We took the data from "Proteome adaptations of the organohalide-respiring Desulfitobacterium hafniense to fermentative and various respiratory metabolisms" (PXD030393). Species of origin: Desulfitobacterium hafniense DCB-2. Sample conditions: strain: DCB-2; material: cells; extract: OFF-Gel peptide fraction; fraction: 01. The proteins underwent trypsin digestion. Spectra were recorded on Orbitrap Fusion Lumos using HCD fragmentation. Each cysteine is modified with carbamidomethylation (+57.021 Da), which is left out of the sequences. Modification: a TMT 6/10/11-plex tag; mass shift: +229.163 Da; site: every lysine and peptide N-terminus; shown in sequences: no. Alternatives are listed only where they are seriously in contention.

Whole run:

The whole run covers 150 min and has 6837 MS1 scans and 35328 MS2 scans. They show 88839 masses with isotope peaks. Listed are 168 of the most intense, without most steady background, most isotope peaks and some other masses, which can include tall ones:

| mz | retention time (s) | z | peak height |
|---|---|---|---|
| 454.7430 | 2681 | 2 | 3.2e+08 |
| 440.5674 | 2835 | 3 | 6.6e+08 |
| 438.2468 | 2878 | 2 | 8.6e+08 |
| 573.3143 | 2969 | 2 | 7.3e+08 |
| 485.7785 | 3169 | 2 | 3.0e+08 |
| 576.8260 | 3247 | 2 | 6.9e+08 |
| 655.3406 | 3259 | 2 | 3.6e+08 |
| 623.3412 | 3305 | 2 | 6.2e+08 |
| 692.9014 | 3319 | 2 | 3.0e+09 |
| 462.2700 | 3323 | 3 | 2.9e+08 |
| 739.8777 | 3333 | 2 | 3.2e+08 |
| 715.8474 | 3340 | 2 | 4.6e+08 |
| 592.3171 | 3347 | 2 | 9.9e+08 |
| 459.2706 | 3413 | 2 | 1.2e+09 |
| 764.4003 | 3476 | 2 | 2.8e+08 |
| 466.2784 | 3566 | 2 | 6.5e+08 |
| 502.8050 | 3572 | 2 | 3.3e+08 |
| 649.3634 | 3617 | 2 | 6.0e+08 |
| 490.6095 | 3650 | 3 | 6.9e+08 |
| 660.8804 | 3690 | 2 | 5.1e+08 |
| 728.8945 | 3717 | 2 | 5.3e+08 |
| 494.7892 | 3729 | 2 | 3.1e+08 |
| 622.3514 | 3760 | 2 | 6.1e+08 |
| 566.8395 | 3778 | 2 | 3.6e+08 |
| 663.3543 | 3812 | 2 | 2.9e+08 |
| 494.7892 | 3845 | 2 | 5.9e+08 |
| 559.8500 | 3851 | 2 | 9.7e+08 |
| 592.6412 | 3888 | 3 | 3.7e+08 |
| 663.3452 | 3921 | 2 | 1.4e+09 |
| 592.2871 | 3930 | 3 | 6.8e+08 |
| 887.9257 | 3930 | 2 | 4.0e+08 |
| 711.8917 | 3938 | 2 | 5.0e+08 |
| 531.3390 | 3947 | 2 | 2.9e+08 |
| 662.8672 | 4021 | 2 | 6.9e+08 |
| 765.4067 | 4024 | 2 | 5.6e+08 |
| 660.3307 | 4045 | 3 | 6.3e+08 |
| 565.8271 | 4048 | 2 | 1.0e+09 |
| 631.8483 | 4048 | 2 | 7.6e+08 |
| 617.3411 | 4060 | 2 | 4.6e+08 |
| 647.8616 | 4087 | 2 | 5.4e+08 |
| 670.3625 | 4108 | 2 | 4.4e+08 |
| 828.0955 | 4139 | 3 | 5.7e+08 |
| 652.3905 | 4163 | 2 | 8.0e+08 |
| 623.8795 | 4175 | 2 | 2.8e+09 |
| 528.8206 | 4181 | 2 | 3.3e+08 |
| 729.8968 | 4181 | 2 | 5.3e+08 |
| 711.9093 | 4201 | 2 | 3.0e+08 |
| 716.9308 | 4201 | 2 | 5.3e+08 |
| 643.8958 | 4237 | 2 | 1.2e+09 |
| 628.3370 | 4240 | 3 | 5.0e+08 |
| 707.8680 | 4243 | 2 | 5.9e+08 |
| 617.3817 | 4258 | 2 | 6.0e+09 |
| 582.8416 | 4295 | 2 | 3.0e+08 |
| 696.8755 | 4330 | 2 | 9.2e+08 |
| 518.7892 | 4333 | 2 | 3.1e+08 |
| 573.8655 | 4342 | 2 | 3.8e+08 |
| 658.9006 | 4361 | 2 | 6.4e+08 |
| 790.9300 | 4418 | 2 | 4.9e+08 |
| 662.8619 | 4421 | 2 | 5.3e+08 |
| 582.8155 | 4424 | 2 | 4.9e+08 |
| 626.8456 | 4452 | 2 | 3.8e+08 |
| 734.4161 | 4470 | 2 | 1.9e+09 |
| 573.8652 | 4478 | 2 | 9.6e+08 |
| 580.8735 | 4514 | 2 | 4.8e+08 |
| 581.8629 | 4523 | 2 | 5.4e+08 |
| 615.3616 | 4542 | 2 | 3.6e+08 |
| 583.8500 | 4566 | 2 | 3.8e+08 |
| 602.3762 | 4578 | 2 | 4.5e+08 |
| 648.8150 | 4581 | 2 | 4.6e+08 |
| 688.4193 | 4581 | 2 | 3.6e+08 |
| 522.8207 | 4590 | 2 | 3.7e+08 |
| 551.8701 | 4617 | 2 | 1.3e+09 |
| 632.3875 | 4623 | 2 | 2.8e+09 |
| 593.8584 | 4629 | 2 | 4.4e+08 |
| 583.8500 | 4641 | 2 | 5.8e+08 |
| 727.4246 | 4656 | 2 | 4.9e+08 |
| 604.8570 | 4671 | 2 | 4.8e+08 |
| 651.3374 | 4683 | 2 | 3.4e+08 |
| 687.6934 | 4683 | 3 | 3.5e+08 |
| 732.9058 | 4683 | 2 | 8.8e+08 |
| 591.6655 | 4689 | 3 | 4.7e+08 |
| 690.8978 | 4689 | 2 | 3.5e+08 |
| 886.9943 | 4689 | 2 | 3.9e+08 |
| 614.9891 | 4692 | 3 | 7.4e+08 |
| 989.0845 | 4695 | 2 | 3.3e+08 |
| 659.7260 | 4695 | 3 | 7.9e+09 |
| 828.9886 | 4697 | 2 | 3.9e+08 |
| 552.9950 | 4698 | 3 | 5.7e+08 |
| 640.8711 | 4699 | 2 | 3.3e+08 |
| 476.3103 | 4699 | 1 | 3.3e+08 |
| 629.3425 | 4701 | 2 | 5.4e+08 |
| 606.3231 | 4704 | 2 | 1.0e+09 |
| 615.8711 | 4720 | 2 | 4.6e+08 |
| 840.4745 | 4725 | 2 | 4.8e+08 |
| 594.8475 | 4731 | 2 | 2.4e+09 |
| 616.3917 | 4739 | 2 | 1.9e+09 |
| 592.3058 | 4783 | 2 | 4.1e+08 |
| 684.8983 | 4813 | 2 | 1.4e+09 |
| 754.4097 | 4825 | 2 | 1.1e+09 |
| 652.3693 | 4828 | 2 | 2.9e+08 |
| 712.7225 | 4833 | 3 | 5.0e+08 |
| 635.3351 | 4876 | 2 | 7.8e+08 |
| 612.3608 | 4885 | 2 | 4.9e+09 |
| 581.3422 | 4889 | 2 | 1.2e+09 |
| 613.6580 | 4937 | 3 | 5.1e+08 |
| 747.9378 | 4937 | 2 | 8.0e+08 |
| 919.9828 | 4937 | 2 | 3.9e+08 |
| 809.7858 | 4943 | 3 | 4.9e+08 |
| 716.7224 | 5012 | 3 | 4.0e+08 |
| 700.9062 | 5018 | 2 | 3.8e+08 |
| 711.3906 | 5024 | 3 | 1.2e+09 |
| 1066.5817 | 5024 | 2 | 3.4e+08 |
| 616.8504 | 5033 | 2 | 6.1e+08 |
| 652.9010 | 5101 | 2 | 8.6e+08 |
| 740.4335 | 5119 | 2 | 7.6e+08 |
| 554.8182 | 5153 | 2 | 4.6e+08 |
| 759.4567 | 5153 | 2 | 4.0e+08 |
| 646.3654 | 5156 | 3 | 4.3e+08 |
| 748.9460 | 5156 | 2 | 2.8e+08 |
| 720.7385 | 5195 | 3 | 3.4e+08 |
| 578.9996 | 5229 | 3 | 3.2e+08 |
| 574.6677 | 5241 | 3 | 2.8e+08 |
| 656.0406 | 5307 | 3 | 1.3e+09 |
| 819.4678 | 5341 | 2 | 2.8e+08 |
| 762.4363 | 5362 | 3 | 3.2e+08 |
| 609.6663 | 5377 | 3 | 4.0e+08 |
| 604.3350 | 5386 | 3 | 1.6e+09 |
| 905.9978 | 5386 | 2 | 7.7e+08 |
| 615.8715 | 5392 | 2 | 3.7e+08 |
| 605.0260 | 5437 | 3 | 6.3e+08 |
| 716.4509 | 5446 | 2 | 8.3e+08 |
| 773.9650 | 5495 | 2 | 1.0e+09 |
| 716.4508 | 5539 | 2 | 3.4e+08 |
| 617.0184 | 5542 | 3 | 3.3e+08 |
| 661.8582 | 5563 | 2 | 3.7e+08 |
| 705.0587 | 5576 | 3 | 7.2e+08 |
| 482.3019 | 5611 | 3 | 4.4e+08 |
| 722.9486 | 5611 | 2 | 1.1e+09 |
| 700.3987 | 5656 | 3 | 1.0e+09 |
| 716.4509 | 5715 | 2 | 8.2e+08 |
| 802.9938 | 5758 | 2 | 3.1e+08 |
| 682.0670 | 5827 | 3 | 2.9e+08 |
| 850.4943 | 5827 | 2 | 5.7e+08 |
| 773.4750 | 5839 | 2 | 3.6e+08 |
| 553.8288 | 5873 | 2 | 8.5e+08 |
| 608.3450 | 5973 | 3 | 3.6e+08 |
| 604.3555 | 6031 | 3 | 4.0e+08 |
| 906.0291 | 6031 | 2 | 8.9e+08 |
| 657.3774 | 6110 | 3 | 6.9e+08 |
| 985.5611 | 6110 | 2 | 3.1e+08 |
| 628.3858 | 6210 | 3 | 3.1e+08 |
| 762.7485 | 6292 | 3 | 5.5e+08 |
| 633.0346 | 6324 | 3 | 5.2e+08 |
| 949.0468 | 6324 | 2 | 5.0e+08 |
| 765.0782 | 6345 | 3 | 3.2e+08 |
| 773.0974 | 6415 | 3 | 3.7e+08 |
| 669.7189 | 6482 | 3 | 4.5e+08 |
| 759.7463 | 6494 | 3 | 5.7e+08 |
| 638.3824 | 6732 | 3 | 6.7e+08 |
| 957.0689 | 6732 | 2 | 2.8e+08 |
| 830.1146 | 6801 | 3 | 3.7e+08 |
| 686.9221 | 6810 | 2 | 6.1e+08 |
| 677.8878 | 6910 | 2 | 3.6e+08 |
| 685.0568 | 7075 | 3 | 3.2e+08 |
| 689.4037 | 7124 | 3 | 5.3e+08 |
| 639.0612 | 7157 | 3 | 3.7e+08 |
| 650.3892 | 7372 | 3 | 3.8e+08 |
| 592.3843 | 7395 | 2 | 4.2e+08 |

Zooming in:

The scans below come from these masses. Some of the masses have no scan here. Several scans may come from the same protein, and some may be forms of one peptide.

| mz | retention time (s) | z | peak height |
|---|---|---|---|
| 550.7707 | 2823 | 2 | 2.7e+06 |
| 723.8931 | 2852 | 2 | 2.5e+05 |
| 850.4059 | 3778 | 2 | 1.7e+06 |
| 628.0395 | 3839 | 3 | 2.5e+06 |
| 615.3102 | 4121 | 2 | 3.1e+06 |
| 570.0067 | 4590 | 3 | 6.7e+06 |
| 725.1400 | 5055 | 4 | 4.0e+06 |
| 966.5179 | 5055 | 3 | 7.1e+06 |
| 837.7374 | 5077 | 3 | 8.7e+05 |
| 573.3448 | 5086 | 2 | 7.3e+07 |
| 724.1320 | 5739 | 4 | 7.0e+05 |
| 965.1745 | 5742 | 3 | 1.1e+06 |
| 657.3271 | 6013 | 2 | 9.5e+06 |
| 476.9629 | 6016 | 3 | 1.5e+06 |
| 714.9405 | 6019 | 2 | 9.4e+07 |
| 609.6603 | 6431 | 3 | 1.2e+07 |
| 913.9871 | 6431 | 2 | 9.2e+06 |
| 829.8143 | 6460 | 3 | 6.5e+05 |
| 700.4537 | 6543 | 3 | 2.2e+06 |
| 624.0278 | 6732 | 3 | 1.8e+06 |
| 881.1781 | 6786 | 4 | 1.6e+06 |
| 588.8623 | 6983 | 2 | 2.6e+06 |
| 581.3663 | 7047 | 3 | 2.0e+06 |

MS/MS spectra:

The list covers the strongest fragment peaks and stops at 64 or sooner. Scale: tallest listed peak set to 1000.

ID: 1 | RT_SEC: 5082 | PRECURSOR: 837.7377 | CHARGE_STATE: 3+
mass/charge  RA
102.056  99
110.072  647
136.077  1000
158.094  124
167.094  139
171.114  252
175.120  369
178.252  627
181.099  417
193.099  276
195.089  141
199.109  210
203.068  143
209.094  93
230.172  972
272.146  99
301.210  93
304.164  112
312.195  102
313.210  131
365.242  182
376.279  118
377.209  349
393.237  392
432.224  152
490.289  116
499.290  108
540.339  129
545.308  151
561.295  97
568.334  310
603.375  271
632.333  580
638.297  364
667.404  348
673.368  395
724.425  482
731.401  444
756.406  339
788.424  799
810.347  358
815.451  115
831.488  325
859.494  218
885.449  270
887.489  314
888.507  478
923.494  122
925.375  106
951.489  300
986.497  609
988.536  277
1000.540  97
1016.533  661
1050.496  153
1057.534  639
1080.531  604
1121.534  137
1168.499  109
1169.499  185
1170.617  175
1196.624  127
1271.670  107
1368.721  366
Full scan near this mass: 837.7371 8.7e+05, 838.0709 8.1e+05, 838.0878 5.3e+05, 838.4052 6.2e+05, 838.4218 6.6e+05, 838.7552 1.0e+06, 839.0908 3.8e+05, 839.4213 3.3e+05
Shortlist:
- YPLIDGHGNFGSVDGDSAAAM(+31.99)R, probability 80%
From: DNA gyrase subunit A (gyrA, B8FXX1), if the peptide is right
Explained peaks:
  110.07 imm(H)
  136.08 imm(Y)
  158.09 y1-NH3
  175.12 y1
  230.17 tag ion
  365.24 a1
  393.24 b1
  490.29 b2
  603.38 b3
  638.30 y6
  810.35 y8
  831.49 b5
  888.51 b6
  925.38 y9
  1168.50 y12

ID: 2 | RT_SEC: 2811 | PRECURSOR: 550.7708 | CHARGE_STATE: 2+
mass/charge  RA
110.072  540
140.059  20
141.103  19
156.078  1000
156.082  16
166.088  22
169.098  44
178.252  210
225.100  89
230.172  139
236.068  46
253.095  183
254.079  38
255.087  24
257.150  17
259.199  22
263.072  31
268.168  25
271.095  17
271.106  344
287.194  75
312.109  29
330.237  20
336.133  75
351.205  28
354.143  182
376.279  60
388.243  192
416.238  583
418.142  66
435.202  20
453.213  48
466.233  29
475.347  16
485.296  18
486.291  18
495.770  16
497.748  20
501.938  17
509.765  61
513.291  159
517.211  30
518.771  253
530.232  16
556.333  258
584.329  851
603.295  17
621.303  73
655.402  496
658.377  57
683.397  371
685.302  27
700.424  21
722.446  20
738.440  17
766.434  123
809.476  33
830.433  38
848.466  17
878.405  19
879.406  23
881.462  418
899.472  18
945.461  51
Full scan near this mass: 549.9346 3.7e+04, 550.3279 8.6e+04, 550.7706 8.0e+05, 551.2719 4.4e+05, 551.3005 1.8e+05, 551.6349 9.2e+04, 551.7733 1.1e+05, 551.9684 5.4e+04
Shortlist:
- GEPAVM(+15.99)DH, probability 99%
From: Septum site-determining protein MinD (Dhaf_4346, B8FUT1)
Explained peaks:
  110.07 imm(H)
  141.10 internal PA-CO
  156.08 y1
  169.10 internal PA
  230.17 tag ion
  253.10 y2-H2O
  259.20 a1
  263.07 internal M(+15.99)D
  268.17 internal PAV
  271.11 y2
  287.19 b1
  354.14 y3-CH4SO
  388.24 a2
  416.24 b2
  418.14 y3
  453.21 y4-CH4SO
  485.30 a3
  513.29 b3
  517.21 y4
  518.77 precursor-CH4SO++
  530.23 internal PAVM(+15.99)D
  556.33 a4
  584.33 b4
  621.30 y6-CH4SO
  655.40 a5
  683.40 b5
  685.30 y6
  766.43 b6-CH4SO
  830.43 b6
  881.46 b7-CH4SO
  945.46 b7

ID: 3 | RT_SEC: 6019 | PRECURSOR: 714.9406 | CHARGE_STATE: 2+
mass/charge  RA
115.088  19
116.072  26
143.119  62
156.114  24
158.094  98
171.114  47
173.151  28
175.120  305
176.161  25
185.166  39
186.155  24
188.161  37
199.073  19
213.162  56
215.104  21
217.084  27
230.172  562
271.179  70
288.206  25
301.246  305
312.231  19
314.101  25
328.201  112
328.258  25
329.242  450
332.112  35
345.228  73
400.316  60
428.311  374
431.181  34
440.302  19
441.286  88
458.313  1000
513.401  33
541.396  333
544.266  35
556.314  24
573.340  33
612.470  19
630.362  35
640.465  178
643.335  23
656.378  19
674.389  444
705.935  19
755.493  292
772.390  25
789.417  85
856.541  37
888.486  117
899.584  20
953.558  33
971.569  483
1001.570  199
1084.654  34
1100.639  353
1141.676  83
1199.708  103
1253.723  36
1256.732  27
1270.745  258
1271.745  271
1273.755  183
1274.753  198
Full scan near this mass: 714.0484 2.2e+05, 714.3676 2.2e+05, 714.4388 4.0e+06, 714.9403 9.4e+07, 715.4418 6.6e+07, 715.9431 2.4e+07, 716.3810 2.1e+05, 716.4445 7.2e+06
Shortlist:
- VVLVDTDIGLR, probability 99%
From: Septum site-determining protein MinD (Dhaf_4346, B8FUT1)
Explained peaks:
  143.12 internal IG-CO
  158.09 y1-NH3
  171.11 internal IG
  175.12 y1
  185.17 internal VL-CO
  199.07 internal DT-H2O
  213.16 internal VL
  215.10 internal VD
  217.08 internal DT
  230.17 tag ion
  271.18 y2-NH3
  288.21 y2
  301.25 a1
  312.23 internal VLV
  314.10 internal DTD-H2O
  328.20 y3-NH3
  329.24 b1
  332.11 internal DTD
  345.23 y3
  400.32 a2
  428.31 b2
  431.18 internal VDTD
  440.30 y4-H2O
  441.29 y4-NH3
  458.31 y4
  513.40 a3
  541.40 b3
  556.31 y5-NH3
  573.34 y5
  612.47 a4
  640.47 b4
  656.38 y6-H2O
  674.39 y6
  705.94 precursor-H2O++
  755.49 b5
  772.39 y7-NH3
  789.42 y7
  856.54 b6
  888.49 y8
  953.56 b7-H2O
  971.57 b7
  1001.57 y9
  1084.65 b8
  1100.64 y10
  1141.68 b9

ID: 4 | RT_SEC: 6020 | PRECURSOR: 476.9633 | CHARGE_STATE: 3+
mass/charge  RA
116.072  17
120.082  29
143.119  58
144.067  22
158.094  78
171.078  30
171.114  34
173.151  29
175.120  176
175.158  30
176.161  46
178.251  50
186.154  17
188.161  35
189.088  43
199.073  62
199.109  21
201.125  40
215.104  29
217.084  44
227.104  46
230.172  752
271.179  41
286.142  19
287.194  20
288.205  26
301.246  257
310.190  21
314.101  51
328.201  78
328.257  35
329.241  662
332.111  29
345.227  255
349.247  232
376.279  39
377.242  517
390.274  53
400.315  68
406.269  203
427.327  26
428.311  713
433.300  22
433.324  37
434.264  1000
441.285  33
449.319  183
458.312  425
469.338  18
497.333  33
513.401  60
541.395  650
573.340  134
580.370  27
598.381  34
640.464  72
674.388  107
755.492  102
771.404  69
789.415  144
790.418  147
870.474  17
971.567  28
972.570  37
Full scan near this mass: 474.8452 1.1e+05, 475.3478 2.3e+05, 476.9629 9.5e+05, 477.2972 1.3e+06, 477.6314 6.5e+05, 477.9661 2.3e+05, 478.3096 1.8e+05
Same neutral mass as scan 3, at another charge and at about the same time. Recurring here: scan 3's b7, y1, y2, y3, y4, y5, y6 and y7.
Shortlist:
- VVLVDTDIGLR, probability 99%
From: Septum site-determining protein MinD (Dhaf_4346, B8FUT1)
Explained peaks:
  143.12 internal IG-CO
  158.09 y1-NH3
  171.11 internal IG
  175.12 y1
  189.09 internal DT-CO
  199.07 internal DT-H2O
  215.10 internal VD
  217.08 internal DT
  230.17 tag ion
  271.18 y2-NH3
  286.14 internal DIG
  288.21 y2
  301.25 a1
  314.10 internal DTD-H2O
  328.20 y3-NH3
  329.24 b1
  332.11 internal DTD
  345.23 y3
  400.32 a2
  428.31 b2
  441.29 y4-NH3
  458.31 y4
  513.40 a3
  541.40 b3
  573.34 y5
  640.46 b4
  674.39 y6
  755.49 b5
  771.40 y7-H2O
  789.42 y7
  790.42 y7 13C
  870.47 y8-H2O
  971.57 b7

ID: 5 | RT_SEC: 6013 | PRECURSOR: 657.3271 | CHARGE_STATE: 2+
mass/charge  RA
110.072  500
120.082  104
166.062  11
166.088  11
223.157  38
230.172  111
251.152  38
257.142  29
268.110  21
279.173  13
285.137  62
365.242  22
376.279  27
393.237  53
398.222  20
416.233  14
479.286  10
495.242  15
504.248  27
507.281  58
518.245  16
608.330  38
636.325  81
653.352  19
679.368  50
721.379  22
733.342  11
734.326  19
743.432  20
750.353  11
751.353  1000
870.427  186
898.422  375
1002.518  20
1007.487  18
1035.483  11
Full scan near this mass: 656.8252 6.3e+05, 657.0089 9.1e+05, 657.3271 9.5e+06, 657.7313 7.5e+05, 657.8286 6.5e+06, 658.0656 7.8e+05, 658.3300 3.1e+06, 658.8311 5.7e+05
Shortlist:
- YNEDFHLF, probability 99%
From: DNA gyrase subunit A (gyrA, B8FXX1)
Explained peaks:
  110.07 imm(H)
  120.08 imm(F)
  166.09 y1
  223.16 internal HL-CO
  230.17 tag ion
  251.15 internal HL
  257.14 internal FH-CO
  279.17 y2
  285.14 internal FH
  365.24 a1
  393.24 b1
  398.22 y3-H2O
  416.23 y3
  479.29 a2
  507.28 b2
  518.25 b6++
  608.33 a3
  636.33 b3
  733.34 b4-H2O
  734.33 b4-NH3
  751.35 b4
  870.43 a5
  898.42 b5
  1007.49 a6
  1035.48 b6

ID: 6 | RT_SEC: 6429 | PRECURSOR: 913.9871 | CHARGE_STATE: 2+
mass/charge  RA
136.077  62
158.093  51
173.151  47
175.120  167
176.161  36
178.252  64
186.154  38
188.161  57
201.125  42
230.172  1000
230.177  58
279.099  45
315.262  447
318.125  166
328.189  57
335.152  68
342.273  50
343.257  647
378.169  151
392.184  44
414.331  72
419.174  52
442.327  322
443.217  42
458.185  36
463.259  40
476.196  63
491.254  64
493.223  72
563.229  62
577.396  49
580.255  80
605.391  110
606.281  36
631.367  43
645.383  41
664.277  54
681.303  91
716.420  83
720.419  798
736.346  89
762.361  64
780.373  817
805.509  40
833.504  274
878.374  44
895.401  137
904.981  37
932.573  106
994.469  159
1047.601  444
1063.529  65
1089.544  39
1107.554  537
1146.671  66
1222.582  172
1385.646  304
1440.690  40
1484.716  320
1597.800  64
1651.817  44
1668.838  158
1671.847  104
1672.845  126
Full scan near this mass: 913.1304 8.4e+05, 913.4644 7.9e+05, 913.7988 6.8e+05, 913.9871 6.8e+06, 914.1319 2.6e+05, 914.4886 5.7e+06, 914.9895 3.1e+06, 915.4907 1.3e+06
Shortlist:
- IVYDIVDVTSGTCR, probability 99%
From: Septum site-determining protein MinD (Dhaf_4346, B8FUT1)
Explained peaks:
  136.08 imm(Y)
  158.09 y1-NH3
  175.12 y1
  201.13 internal VT
  230.17 tag ion
  279.10 internal YD
  315.26 a1
  318.13 y2-NH3
  328.19 internal DIV
  335.15 y2
  343.26 b1
  378.17 internal VYD
  392.18 internal YDI
  414.33 a2
  419.17 y3-NH3
  442.33 b2
  443.22 internal DIVD
  476.20 y4-NH3
  491.25 internal VYDI
  493.22 y4
  563.23 y5-NH3
  577.40 a3
  580.26 y5
  605.39 b3
  664.28 y6-NH3
  681.30 y6
  720.42 b4
  762.36 y7-H2O
  780.37 y7
  805.51 a5
  833.50 b5
  878.37 y8-NH3
  895.40 y8
  904.98 precursor-H2O++
  932.57 b6
  994.47 y9
  1047.60 b7
  1089.54 y10-H2O
  1107.55 y10
  1146.67 b8
  1222.58 y11
  1385.65 y12
  1484.72 y13

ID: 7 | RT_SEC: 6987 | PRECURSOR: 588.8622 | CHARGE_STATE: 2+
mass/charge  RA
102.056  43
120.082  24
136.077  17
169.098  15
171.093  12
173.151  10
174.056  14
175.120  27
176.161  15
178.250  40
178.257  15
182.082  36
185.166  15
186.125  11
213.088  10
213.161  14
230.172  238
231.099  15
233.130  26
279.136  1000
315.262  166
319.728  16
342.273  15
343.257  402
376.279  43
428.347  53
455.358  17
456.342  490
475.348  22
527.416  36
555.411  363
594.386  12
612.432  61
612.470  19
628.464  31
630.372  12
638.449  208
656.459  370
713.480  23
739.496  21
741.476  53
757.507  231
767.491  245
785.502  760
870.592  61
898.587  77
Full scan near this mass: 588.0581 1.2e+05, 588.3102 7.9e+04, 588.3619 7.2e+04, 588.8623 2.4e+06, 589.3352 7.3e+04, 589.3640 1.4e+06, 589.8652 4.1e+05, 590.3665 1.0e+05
Shortlist:
- IIVTEIPY, probability 99%
From: DNA gyrase subunit A (gyrA, B8FXX1)
Explained peaks:
  102.06 imm(E)
  136.08 imm(Y)
  182.08 y1
  185.17 internal IV-CO
  213.09 internal TE-H2O
  213.16 internal IV
  230.17 tag ion
  231.10 internal TE
  279.14 y2
  315.26 a1
  343.26 b1
  428.35 a2
  456.34 b2
  527.42 a3
  555.41 b3
  628.46 a4
  638.45 b4-H2O
  656.46 b4
  757.51 a5
  767.49 b5-H2O
  785.50 b5
  870.59 a6
  898.59 b6

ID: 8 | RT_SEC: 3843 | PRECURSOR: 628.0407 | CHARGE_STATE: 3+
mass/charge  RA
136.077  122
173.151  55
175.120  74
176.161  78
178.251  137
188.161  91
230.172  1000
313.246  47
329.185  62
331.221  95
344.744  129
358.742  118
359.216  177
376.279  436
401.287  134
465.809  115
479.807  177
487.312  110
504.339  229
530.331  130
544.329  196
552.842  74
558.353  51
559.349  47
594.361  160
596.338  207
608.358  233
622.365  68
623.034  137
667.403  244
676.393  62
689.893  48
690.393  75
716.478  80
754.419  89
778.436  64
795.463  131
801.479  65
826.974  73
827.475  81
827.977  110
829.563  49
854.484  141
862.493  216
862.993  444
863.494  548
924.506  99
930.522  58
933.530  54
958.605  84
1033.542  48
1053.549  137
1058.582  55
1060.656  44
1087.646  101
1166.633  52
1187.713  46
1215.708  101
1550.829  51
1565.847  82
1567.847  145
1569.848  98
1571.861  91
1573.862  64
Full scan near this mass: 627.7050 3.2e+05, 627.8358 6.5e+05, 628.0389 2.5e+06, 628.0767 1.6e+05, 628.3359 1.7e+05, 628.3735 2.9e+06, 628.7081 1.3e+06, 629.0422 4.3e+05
Shortlist:
- EKIEEQYQK, probability 99%
From: DNA gyrase subunit A (gyrA, B8FXX1)
Explained peaks:
  136.08 imm(Y)
  230.17 tag ion
  331.22 a1
  358.74 b2++
  359.22 b1
  376.28 y1
  479.81 b4++
  487.31 y2-NH3
  504.34 y2
  544.33 b5++
  608.36 b6++
  622.37 precursor-NH3+++
  667.40 y3
  689.89 b7++
  690.39 b7++ 13C
  716.48 b2
  778.44 y4-NH3
  795.46 y4
  829.56 b3
  924.51 y5
  958.61 b4
  1053.55 y6
  1087.65 b5
  1166.63 y7
  1187.71 a6
  1215.71 b6

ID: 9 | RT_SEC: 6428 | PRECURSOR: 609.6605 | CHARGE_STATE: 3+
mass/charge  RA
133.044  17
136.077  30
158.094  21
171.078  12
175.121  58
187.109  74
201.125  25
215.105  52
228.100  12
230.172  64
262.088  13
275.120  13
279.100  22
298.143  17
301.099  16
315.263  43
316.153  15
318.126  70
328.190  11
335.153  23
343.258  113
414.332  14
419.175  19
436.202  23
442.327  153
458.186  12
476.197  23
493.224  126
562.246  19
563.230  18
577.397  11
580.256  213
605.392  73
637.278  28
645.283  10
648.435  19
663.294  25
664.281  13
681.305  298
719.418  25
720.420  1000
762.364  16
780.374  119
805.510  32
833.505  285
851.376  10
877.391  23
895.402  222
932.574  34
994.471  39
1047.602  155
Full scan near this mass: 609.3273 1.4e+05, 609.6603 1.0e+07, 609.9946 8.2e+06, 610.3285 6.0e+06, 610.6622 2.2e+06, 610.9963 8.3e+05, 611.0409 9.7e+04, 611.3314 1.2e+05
Same neutral mass as scan 6, at another charge and at about the same time. Shared peaks include scan 6's y1, y2, y4, y5, y6, y7, y8 and y9.
Shortlist:
- IVYDIVDVTSGTCR, probability 99%
From: Septum site-determining protein MinD (Dhaf_4346, B8FUT1)
Explained peaks:
  133.04 imm(C(cam))
  136.08 imm(Y)
  158.09 y1-NH3
  175.12 y1
  187.11 internal VD-CO
  201.13 internal VT
  215.11 internal VD
  230.17 tag ion
  262.09 internal TC
  279.10 internal YD
  298.14 internal DVT-H2O
  315.26 a1
  316.15 internal DVT
  318.13 y2-NH3
  328.19 internal DIV
  335.15 y2
  343.26 b1
  414.33 a2
  419.18 y3-NH3
  436.20 y3
  442.33 b2
  476.20 y4-NH3
  493.22 y4
  562.25 y5-H2O
  563.23 y5-NH3
  577.40 a3
  580.26 y5
  605.39 b3
  663.29 y6-H2O
  664.28 y6-NH3
  681.31 y6
  720.42 b4
  762.36 y7-H2O
  780.37 y7
  805.51 a5
  833.51 b5
  877.39 y8-H2O
  895.40 y8
  932.57 b6
  994.47 y9
  1047.60 b7

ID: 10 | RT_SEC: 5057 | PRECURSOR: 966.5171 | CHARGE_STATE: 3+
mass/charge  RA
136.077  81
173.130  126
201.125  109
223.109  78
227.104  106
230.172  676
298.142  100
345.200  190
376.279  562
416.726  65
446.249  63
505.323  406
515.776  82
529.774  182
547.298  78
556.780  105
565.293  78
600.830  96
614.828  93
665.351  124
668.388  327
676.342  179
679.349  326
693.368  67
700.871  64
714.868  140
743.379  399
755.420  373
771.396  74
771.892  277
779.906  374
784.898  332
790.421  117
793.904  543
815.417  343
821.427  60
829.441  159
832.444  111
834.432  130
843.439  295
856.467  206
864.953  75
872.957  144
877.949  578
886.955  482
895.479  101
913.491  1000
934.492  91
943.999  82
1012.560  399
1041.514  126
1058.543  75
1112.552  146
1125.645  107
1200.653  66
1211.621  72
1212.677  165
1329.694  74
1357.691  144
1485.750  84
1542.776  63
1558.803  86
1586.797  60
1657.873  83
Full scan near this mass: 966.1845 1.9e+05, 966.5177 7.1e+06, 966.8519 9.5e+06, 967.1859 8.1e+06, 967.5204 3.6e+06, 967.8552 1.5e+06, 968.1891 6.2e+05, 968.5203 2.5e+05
Shortlist:
- DTTERPEAVEAGTVSLVGTSYEK, probability 99%
From: UDP-N-acetylglucosamine 2-epimerase (non-hydrolyzing) (Dhaf_4822, B8FZ65)
Explained peaks:
  136.08 imm(Y)
  173.13 internal TV-CO
  201.13 internal TV
  227.10 internal PE
  230.17 tag ion
  298.14 internal PEA
  345.20 b1
  376.28 y1
  416.73 b5++
  446.25 b2
  505.32 y2
  529.77 b7++
  547.30 b3
  556.78 b8-NH3++
  565.29 b8++
  614.83 b9++
  668.39 y3
  676.34 b4
  679.35 b10++
  714.87 b11++
  743.38 b12++
  755.42 y4
  784.90 b13-H2O++
  793.90 b13++
  815.42 b5-NH3
  832.44 b5
  834.43 b14-H2O++
  843.44 b14++
  856.47 y5
  877.95 b15-H2O++
  886.96 b15++
  895.48 y6-H2O
  913.49 y6
  934.49 b16-H2O++
  1012.56 y7
  1041.51 b7-NH3
  1058.54 b7
  1112.55 b8-NH3
  1125.65 y8
  1211.62 b9-NH3
  1212.68 y9
  1329.69 a10
  1357.69 b10
  1485.75 b12
  1558.80 a13
  1586.80 b13

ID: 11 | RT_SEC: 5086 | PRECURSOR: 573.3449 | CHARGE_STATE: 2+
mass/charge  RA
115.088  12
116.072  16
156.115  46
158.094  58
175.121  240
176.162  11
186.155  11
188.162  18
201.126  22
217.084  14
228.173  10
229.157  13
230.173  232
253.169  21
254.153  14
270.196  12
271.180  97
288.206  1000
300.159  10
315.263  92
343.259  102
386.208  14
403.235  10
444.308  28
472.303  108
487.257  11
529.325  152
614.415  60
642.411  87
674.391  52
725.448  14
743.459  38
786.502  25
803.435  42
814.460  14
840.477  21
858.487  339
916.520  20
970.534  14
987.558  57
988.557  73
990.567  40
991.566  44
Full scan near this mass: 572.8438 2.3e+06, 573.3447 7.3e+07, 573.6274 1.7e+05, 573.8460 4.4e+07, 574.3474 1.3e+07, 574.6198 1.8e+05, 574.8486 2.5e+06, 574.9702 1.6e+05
Shortlist:
- IEGITDLR, probability 99%
From: DNA gyrase subunit A (gyrA, B8FXX1)
Explained peaks:
  158.09 y1-NH3
  175.12 y1
  217.08 internal TD
  230.17 tag ion
  270.20 y2-H2O
  271.18 y2-NH3
  288.21 y2
  300.16 internal EGI
  315.26 a1
  343.26 b1
  386.21 y3-NH3
  403.24 y3
  444.31 a2
  472.30 b2
  487.26 y4-NH3
  529.33 b3
  614.42 a4
  642.41 b4
  674.39 y6
  725.45 b5-H2O
  743.46 b5
  803.44 y7
  840.48 b6-H2O
  858.49 b6

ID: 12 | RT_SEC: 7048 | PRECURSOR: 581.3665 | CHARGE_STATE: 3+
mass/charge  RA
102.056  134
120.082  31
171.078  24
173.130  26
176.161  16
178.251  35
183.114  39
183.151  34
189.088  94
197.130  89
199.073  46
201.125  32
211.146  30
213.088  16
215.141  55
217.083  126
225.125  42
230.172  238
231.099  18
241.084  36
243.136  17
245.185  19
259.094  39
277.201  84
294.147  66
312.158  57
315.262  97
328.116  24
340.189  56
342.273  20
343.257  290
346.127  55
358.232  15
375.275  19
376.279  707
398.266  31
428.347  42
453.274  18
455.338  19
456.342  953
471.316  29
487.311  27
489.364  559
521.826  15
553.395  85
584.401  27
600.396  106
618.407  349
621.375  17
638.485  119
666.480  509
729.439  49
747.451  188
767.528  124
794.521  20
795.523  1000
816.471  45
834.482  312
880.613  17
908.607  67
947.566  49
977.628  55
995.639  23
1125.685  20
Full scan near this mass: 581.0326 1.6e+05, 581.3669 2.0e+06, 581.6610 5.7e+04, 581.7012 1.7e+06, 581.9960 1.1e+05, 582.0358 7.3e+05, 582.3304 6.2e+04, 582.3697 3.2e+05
Shortlist:
- ILPIEISEELK, probability 99%
From: DNA gyrase subunit A (gyrA, B8FXX1)
Explained peaks:
  102.06 imm(E)
  173.13 internal IS-CO
  183.11 internal IS-H2O
  183.15 internal LP-CO
  189.09 internal SE-CO
  199.07 internal SE-H2O
  201.13 internal IS
  211.15 internal LP
  215.14 internal IE-CO
  217.08 internal SE
  225.13 internal IE-H2O
  230.17 tag ion
  231.10 internal EE-CO
  241.08 internal EE-H2O
  243.14 internal IE
  245.19 y2++
  259.09 internal EE
  315.26 a1
  328.12 internal SEE-H2O
  340.19 internal PIE
  343.26 b1
  346.13 internal SEE
  376.28 y1
  428.35 a2
  453.27 internal LPIE
  456.34 b2
  489.36 y2
  553.40 b3
  600.40 y3-H2O
  618.41 y3
  638.49 a4
  666.48 b4
  729.44 y4-H2O
  747.45 y4
  767.53 a5
  795.52 b5
  816.47 y5-H2O
  834.48 y5
  880.61 a6
  908.61 b6
  947.57 y6
  977.63 b7-H2O
  995.64 b7

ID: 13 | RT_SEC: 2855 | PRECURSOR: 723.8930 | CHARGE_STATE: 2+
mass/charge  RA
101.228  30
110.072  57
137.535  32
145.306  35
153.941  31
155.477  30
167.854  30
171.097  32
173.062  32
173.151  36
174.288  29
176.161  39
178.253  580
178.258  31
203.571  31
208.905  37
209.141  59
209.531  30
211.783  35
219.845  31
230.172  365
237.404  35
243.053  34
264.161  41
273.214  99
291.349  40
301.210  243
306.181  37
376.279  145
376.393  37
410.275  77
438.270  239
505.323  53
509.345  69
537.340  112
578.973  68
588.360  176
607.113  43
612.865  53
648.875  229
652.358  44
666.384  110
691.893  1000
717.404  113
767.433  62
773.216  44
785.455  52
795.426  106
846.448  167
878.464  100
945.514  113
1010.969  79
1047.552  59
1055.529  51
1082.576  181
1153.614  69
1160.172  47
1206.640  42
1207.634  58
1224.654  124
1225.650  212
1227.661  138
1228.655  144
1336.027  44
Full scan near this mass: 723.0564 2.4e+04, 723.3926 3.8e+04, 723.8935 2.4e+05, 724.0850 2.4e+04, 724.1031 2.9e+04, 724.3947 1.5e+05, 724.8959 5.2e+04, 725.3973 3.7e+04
Shortlist:
- AHVEEM(+15.99)EK, probability 99%
From: DNA gyrase subunit A (gyrA, B8FXX1)
Explained peaks:
  110.07 imm(H)
  230.17 tag ion
  273.21 a1
  301.21 b1
  376.28 y1
  410.28 a2
  438.27 b2
  505.32 y2
  509.35 a3
  537.34 b3
  588.36 y3-CH4SO
  652.36 y3
  666.38 b4
  691.89 precursor-CH4SO++
  717.40 y4-CH4SO
  767.43 a5
  795.43 b5
  846.45 y5-CH4SO
  878.46 b6-CH4SO
  945.51 y6-CH4SO
  1082.58 y7-CH4SO

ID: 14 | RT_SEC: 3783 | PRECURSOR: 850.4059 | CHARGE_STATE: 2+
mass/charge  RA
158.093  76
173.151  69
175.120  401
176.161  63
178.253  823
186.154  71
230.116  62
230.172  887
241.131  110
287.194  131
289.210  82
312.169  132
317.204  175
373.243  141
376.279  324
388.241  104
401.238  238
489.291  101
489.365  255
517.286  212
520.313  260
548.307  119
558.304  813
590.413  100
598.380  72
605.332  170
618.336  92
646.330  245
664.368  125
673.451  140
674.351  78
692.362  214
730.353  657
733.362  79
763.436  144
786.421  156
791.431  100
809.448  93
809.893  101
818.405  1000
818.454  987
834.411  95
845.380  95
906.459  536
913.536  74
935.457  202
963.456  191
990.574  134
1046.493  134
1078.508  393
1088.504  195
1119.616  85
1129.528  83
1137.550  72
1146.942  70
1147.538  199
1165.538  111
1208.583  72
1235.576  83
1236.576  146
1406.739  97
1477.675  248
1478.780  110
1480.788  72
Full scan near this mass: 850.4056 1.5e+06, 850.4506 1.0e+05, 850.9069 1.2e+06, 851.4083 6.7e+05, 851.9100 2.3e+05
Shortlist:
- GNFGSVDGDSAAAM(+15.99)R, probability 99%
From: DNA gyrase subunit A (gyrA, B8FXX1)
Explained peaks:
  158.09 y1-NH3
  175.12 y1
  230.12 internal SAA
  230.17 tag ion
  287.19 b1
  373.24 a2
  401.24 b2
  520.31 a3
  548.31 b3
  558.30 y6-CH4SO
  605.33 b4
  664.37 a5
  674.35 b5-H2O
  692.36 b5
  730.35 y8-CH4SO
  763.44 a6
  791.43 b6
  818.41 precursor-CH4SO++
  845.38 y9-CH4SO
  906.46 b7
  1078.51 b9
  1088.50 y12-CH4SO
  1137.55 a10
  1147.54 b10-H2O
  1165.54 b10
  1208.58 a11
  1235.58 y13-CH4SO
  1236.58 b11

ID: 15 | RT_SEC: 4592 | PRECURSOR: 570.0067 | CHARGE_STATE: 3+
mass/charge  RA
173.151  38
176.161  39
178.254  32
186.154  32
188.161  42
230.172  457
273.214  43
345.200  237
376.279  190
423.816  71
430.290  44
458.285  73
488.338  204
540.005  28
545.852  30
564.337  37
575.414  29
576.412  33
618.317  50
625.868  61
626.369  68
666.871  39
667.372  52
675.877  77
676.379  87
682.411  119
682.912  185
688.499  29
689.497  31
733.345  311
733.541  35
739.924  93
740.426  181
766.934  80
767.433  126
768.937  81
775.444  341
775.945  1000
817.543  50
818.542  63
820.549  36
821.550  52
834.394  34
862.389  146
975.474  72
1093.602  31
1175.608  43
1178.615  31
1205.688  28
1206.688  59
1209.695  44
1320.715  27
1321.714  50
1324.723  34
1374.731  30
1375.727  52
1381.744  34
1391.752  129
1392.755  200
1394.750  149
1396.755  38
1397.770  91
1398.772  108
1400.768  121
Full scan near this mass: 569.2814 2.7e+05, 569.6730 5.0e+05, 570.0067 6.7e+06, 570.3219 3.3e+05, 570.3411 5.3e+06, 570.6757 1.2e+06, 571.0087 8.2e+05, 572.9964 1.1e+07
Shortlist:
- DLCDELKK, probability 99%
From: Septum site-determining protein MinD (Dhaf_4346, B8FUT1)
Explained peaks:
  230.17 tag ion
  345.20 b1
  376.28 y1
  423.82 y3++
  430.29 a2
  458.29 b2
  488.34 y4++
  545.85 y5++
  564.34 precursor-NH3+++
  618.32 b3
  625.87 y6++
  626.37 y6++ 13C
  666.87 b7++
  667.37 b7++ 13C
  682.41 y7++
  682.91 y7++ 13C
  733.35 b4
  733.54 y2
  834.39 a5
  862.39 b5
  975.47 b6

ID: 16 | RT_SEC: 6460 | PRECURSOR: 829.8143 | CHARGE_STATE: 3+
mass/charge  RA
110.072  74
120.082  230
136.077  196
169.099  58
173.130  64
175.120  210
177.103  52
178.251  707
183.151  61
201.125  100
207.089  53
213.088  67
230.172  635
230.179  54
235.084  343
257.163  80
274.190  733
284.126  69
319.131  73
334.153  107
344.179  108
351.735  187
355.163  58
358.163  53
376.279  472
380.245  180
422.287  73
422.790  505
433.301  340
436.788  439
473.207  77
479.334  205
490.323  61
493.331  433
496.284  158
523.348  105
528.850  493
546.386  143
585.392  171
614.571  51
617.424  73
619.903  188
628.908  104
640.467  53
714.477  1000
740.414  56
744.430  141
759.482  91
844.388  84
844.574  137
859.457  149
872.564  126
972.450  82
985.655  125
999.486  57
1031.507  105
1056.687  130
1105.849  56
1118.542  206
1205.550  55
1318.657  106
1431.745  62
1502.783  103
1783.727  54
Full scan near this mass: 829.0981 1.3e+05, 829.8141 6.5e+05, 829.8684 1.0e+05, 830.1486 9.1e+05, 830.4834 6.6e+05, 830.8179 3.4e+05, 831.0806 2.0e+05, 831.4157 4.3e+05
Shortlist:
- KDGLIAISLSGDDELIDVR, probability 99%
From: DNA gyrase subunit A (gyrA, B8FXX1)
Explained peaks:
  175.12 y1
  230.17 tag ion
  257.16 y2-NH3
  274.19 y2
  351.74 b2++
  358.16 internal DEL
  380.25 b3++
  436.79 b4++
  493.33 b5++
  528.85 b6++
  585.39 b7++
  619.90 b8-H2O++
  628.91 b8++
  744.43 y6
  759.48 b3
  844.57 a4
  859.46 y7
  872.56 b4
  985.66 b5
  1031.51 y9
  1056.69 b6
  1118.54 y10
  1318.66 y12
  1431.75 y13
  1502.78 y14

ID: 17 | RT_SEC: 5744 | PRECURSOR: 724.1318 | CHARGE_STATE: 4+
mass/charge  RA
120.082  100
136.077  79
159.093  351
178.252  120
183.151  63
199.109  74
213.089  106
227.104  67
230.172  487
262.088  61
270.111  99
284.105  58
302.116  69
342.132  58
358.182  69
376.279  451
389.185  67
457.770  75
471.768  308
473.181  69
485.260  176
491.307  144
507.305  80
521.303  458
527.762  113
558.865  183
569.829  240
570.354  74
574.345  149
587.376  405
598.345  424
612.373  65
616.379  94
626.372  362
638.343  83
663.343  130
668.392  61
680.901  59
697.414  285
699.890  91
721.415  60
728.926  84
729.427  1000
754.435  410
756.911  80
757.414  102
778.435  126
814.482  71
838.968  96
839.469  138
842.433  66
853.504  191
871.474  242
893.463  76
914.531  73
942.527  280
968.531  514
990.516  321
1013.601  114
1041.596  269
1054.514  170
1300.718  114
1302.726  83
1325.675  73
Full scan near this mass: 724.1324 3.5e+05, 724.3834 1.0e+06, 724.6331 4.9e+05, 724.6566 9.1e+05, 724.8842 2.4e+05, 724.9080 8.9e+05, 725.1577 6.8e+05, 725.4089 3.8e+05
Shortlist:
- RIQGEEVPLM(+15.99)NLDVPDGFM(+15.99)DK, probability 99%
From: Septum site-determining protein MinD (Dhaf_4346, B8FUT1)
Explained peaks:
  120.08 imm(F)
  230.17 tag ion
  270.11 internal PDG
  358.18 internal PLM(+15.99)
  376.28 y1
  471.77 b6++
  491.31 y2
  521.30 b7++
  527.76 y7++
  569.83 b8++
  574.35 y3-CH4SO
  626.37 b9++
  638.34 y3
  699.89 b10++
  721.42 y4-CH4SO
  756.91 b11++
  757.41 b11++ 13C
  778.44 y5-CH4SO
  842.43 y5
  893.46 y6-CH4SO
  914.53 a6
  942.53 b6
  990.52 y7-CH4SO
  1013.60 a7
  1041.60 b7
  1054.51 y7

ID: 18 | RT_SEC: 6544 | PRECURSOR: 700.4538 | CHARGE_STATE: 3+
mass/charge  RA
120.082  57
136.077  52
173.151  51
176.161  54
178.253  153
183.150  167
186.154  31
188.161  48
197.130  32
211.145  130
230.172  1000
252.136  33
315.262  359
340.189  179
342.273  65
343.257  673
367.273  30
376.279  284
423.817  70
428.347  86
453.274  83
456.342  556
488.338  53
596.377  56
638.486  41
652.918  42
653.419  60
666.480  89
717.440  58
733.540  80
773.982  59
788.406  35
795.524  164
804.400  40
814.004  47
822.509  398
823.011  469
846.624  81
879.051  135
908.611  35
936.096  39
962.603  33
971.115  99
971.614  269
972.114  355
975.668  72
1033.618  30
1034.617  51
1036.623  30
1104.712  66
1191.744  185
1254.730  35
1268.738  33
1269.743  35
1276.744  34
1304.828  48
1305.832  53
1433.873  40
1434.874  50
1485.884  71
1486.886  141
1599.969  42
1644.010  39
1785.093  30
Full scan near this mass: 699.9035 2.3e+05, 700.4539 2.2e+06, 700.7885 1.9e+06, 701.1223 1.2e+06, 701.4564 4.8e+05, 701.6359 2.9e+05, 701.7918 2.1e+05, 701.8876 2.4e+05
Against scan 12, this peptide measures about 357.26 Da heavier. Recurring here: that scan's b1, b2, b4, b5, b6 and y1. Moved by the same mass, divided by the ion's charge: scan 12's y2 to 846.62 (y3 here), y2++ to 423.82 (y3++ here), y3 to 975.67 (y4 here), y4 to 1104.71 (y5 here), y5 to 1191.74 (y6 here).
Shortlist:
- ILPIEISEELKK, probability 99%
From: DNA gyrase subunit A (gyrA, B8FXX1)
Explained peaks:
  183.15 internal LP-CO
  211.15 internal LP
  230.17 tag ion
  315.26 a1
  340.19 internal PIE
  343.26 b1
  367.27 y2++
  376.28 y1
  423.82 y3++
  428.35 a2
  453.27 internal LPIE
  456.34 b2
  488.34 y4++
  596.38 y6++
  638.49 a4
  652.92 y7++
  653.42 y7++ 13C
  666.48 b4
  717.44 y8++
  733.54 y2
  773.98 y9++
  795.52 b5
  814.00 y10-NH3++
  822.51 y10++
  823.01 y10++ 13C
  846.62 y3
  879.05 y11++
  908.61 b6
  975.67 y4
  1104.71 y5
  1191.74 y6
  1304.83 y7
  1305.83 y7 13C
  1433.87 y8
  1434.87 y8 13C
  1644.01 y10

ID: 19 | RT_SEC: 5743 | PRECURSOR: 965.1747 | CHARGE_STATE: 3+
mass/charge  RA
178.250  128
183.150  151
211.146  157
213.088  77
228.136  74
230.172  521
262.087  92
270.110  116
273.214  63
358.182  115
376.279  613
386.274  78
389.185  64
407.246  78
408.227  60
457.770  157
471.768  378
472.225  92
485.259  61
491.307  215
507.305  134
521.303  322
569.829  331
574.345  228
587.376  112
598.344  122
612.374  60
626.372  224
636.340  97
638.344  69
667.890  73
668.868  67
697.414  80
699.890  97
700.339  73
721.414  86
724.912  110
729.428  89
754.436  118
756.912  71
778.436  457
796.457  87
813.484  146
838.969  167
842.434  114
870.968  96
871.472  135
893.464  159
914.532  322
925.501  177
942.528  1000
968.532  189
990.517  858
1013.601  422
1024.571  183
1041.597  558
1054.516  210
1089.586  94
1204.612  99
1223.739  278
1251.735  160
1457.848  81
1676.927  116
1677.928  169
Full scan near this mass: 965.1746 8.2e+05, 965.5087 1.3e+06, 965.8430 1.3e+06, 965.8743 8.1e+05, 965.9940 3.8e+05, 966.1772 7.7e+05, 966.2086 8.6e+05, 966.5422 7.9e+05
The same neutral mass as scan 17, at another charge and at about the same time. The peaks in common include that scan's b9++, b10++, b11++, y1, y2, y3, y5 and y7.
Shortlist:
- RIQGEEVPLM(+15.99)NLDVPDGFM(+15.99)DK, probability 99%
From: Septum site-determining protein MinD (Dhaf_4346, B8FUT1)
Explained peaks:
  183.15 internal PL-CO
  211.15 internal PL
  213.09 internal PD
  228.14 internal NL
  230.17 tag ion
  262.09 internal M(+15.99)N
  270.11 internal PDG
  358.18 internal PLM(+15.99)
  376.28 y1
  386.27 b1
  407.25 b5++
  471.77 b6++
  472.23 internal PLM(+15.99)N
  491.31 y2
  521.30 b7++
  569.83 b8++
  574.35 y3-CH4SO
  626.37 b9++
  638.34 y3
  699.89 b10++
  700.34 internal PLM(+15.99)NLD
  721.41 y4-CH4SO
  756.91 b11++
  778.44 y5-CH4SO
  796.46 b5-NH3
  813.48 b5
  842.43 y5
  870.97 b13++
  871.47 b13++ 13C
  893.46 y6-CH4SO
  914.53 a6
  925.50 b6-NH3
  942.53 b6
  990.52 y7-CH4SO
  1013.60 a7
  1024.57 b7-NH3
  1041.60 b7
  1054.52 y7
  1089.59 y8-CH4SO
  1204.61 y9-CH4SO
  1223.74 a9
  1251.74 b9
  1676.93 b13-CH4SO
  1677.93 b13-CH4SO 13C

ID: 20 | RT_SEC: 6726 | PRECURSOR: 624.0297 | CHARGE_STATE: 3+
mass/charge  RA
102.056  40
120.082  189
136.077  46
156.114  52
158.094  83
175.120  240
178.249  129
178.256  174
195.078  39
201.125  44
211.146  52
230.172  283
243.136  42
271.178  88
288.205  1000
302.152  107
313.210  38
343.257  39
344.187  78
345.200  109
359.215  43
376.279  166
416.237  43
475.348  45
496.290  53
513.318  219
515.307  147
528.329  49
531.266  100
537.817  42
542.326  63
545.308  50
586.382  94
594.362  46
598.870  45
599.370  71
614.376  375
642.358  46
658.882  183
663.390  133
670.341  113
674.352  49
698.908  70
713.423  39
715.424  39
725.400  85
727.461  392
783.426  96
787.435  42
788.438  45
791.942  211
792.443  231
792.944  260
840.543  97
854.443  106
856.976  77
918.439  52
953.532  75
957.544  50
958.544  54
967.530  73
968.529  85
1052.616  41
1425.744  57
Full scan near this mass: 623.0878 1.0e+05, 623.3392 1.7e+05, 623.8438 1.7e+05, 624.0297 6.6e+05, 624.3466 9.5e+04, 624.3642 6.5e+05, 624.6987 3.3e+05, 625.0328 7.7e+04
Shortlist:
- DADRIIGLLEAADLR, probability 99%
From: Septum site-determining protein MinD (Dhaf_4346, B8FUT1)
Explained peaks:
  102.06 imm(E)
  158.09 y1-NH3
  175.12 y1
  230.17 tag ion
  271.18 y2-NH3
  288.21 y2
  344.19 b4++
  345.20 b1
  416.24 b2
  531.27 b3
  542.33 b8++
  545.31 y5
  598.87 b9++
  663.39 b10++
  670.34 b4-NH3
  674.35 y6
  698.91 b11++
  783.43 b5-NH3
  787.44 y7
  791.94 b13++
  792.44 b13++ 13C
  792.94 b13++ 13C2
  953.53 b7-NH3
  957.54 y9
  958.54 y9 13C
  1052.62 y10-H2O

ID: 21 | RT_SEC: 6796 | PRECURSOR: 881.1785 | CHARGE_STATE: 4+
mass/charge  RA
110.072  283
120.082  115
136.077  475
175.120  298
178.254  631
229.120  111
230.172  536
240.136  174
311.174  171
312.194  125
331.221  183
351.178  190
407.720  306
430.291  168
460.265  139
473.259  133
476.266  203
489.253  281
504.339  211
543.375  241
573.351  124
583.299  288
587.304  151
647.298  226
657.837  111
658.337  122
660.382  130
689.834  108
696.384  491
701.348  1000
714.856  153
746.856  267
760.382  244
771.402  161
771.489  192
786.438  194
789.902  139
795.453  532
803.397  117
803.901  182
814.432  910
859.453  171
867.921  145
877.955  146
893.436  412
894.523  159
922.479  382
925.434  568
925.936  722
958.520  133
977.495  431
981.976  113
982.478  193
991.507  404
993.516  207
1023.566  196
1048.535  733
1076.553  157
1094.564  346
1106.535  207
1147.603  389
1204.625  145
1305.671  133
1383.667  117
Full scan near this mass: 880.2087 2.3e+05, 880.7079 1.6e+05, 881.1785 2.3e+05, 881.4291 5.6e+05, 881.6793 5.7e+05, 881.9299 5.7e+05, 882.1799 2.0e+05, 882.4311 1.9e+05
Shortlist:
- TEISFDATHM(+15.99)NIEDLIDDEEVVITM(+15.99)SHR, probability 99%
From: DNA gyrase subunit A (gyrA, B8FXX1)
Explained peaks:
  110.07 imm(H)
  120.08 imm(F)
  175.12 y1
  230.17 tag ion
  331.22 b1
  460.27 b2
  573.35 b3
  583.30 y5-CH4SO
  647.30 y5
  660.38 b4
  689.83 b10++
  696.38 y6-CH4SO
  746.86 b11++
  760.38 y6
  795.45 y7-CH4SO
  803.40 b12++
  803.90 b12++ 13C
  859.45 y7
  867.92 b13++
  894.52 y8-CH4SO
  922.48 b6
  925.43 b14++
  925.94 b14++ 13C
  958.52 y8
  981.98 b15++
  982.48 b15++ 13C
  993.52 b7
  1023.57 y9-CH4SO
  1076.55 b8-H2O
  1094.56 b8

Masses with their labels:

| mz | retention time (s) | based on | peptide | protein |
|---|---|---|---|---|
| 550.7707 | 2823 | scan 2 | GEPAVM(+15.99)DH | Septum site-determining protein MinD (B8FUT1) |
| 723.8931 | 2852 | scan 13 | AHVEEM(+15.99)EK | gyrA |
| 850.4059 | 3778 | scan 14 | GNFGSVDGDSAAAM(+15.99)R | gyrA |
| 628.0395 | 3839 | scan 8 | EKIEEQYQK | gyrA |
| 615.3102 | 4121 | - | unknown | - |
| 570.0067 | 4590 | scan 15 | DLCDELKK | Septum site-determining protein MinD (B8FUT1) |
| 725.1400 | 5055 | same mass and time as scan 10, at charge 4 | DTTERPEAVEAGTVSLVGTSYEK | UDP-N-acetylglucosamine 2-epimerase (non-hydrolyzing) (B8FZ65) |
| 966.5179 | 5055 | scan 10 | DTTERPEAVEAGTVSLVGTSYEK | UDP-N-acetylglucosamine 2-epimerase (non-hydrolyzing) (B8FZ65) |
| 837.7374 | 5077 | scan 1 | YPLIDGHGNFGSVDGDSAAAM(+31.99)R (uncertain) | gyrA, if the peptide is right |
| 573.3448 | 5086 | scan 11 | IEGITDLR | gyrA |
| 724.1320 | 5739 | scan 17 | RIQGEEVPLM(+15.99)NLDVPDGFM(+15.99)DK | Septum site-determining protein MinD (B8FUT1) |
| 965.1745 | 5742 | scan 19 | RIQGEEVPLM(+15.99)NLDVPDGFM(+15.99)DK | Septum site-determining protein MinD (B8FUT1) |
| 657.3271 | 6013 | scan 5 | YNEDFHLF | gyrA |
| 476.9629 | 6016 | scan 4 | VVLVDTDIGLR | Septum site-determining protein MinD (B8FUT1) |
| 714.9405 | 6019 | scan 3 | VVLVDTDIGLR | Septum site-determining protein MinD (B8FUT1) |
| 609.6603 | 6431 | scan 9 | IVYDIVDVTSGTCR | Septum site-determining protein MinD (B8FUT1) |
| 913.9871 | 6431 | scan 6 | IVYDIVDVTSGTCR | Septum site-determining protein MinD (B8FUT1) |
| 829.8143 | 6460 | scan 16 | KDGLIAISLSGDDELIDVR | gyrA |
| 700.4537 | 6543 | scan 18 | ILPIEISEELKK | gyrA |
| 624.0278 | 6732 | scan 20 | DADRIIGLLEAADLR | Septum site-determining protein MinD (B8FUT1) |
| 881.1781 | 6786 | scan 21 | TEISFDATHM(+15.99)NIEDLIDDEEVVITM(+15.99)SHR | gyrA |
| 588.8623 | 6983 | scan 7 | IIVTEIPY | gyrA |
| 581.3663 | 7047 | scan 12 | ILPIEISEELK | gyrA |

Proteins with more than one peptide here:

- Scans 2, 3, 4, 6, 9, 15, 17, 19 and 20: 6 peptides of Septum site-determining protein MinD (Dhaf_4346, B8FUT1). These scans cover residues 34-44, 56-69, 104-111, 151-165, 215-222 and 236-256 of its 264 residues.
- Scans 5, 7, 8, 11, 12, 13, 14, 16, 18 and 21: 10 peptides of DNA gyrase subunit A (gyrA, B8FXX1). These scans cover residues 10-21, 109-123, 248-255, 261-268, 288-295, 440-448, 487-514, 609-616 and 637-655 of its 828 residues. Scan 1 may belong here too.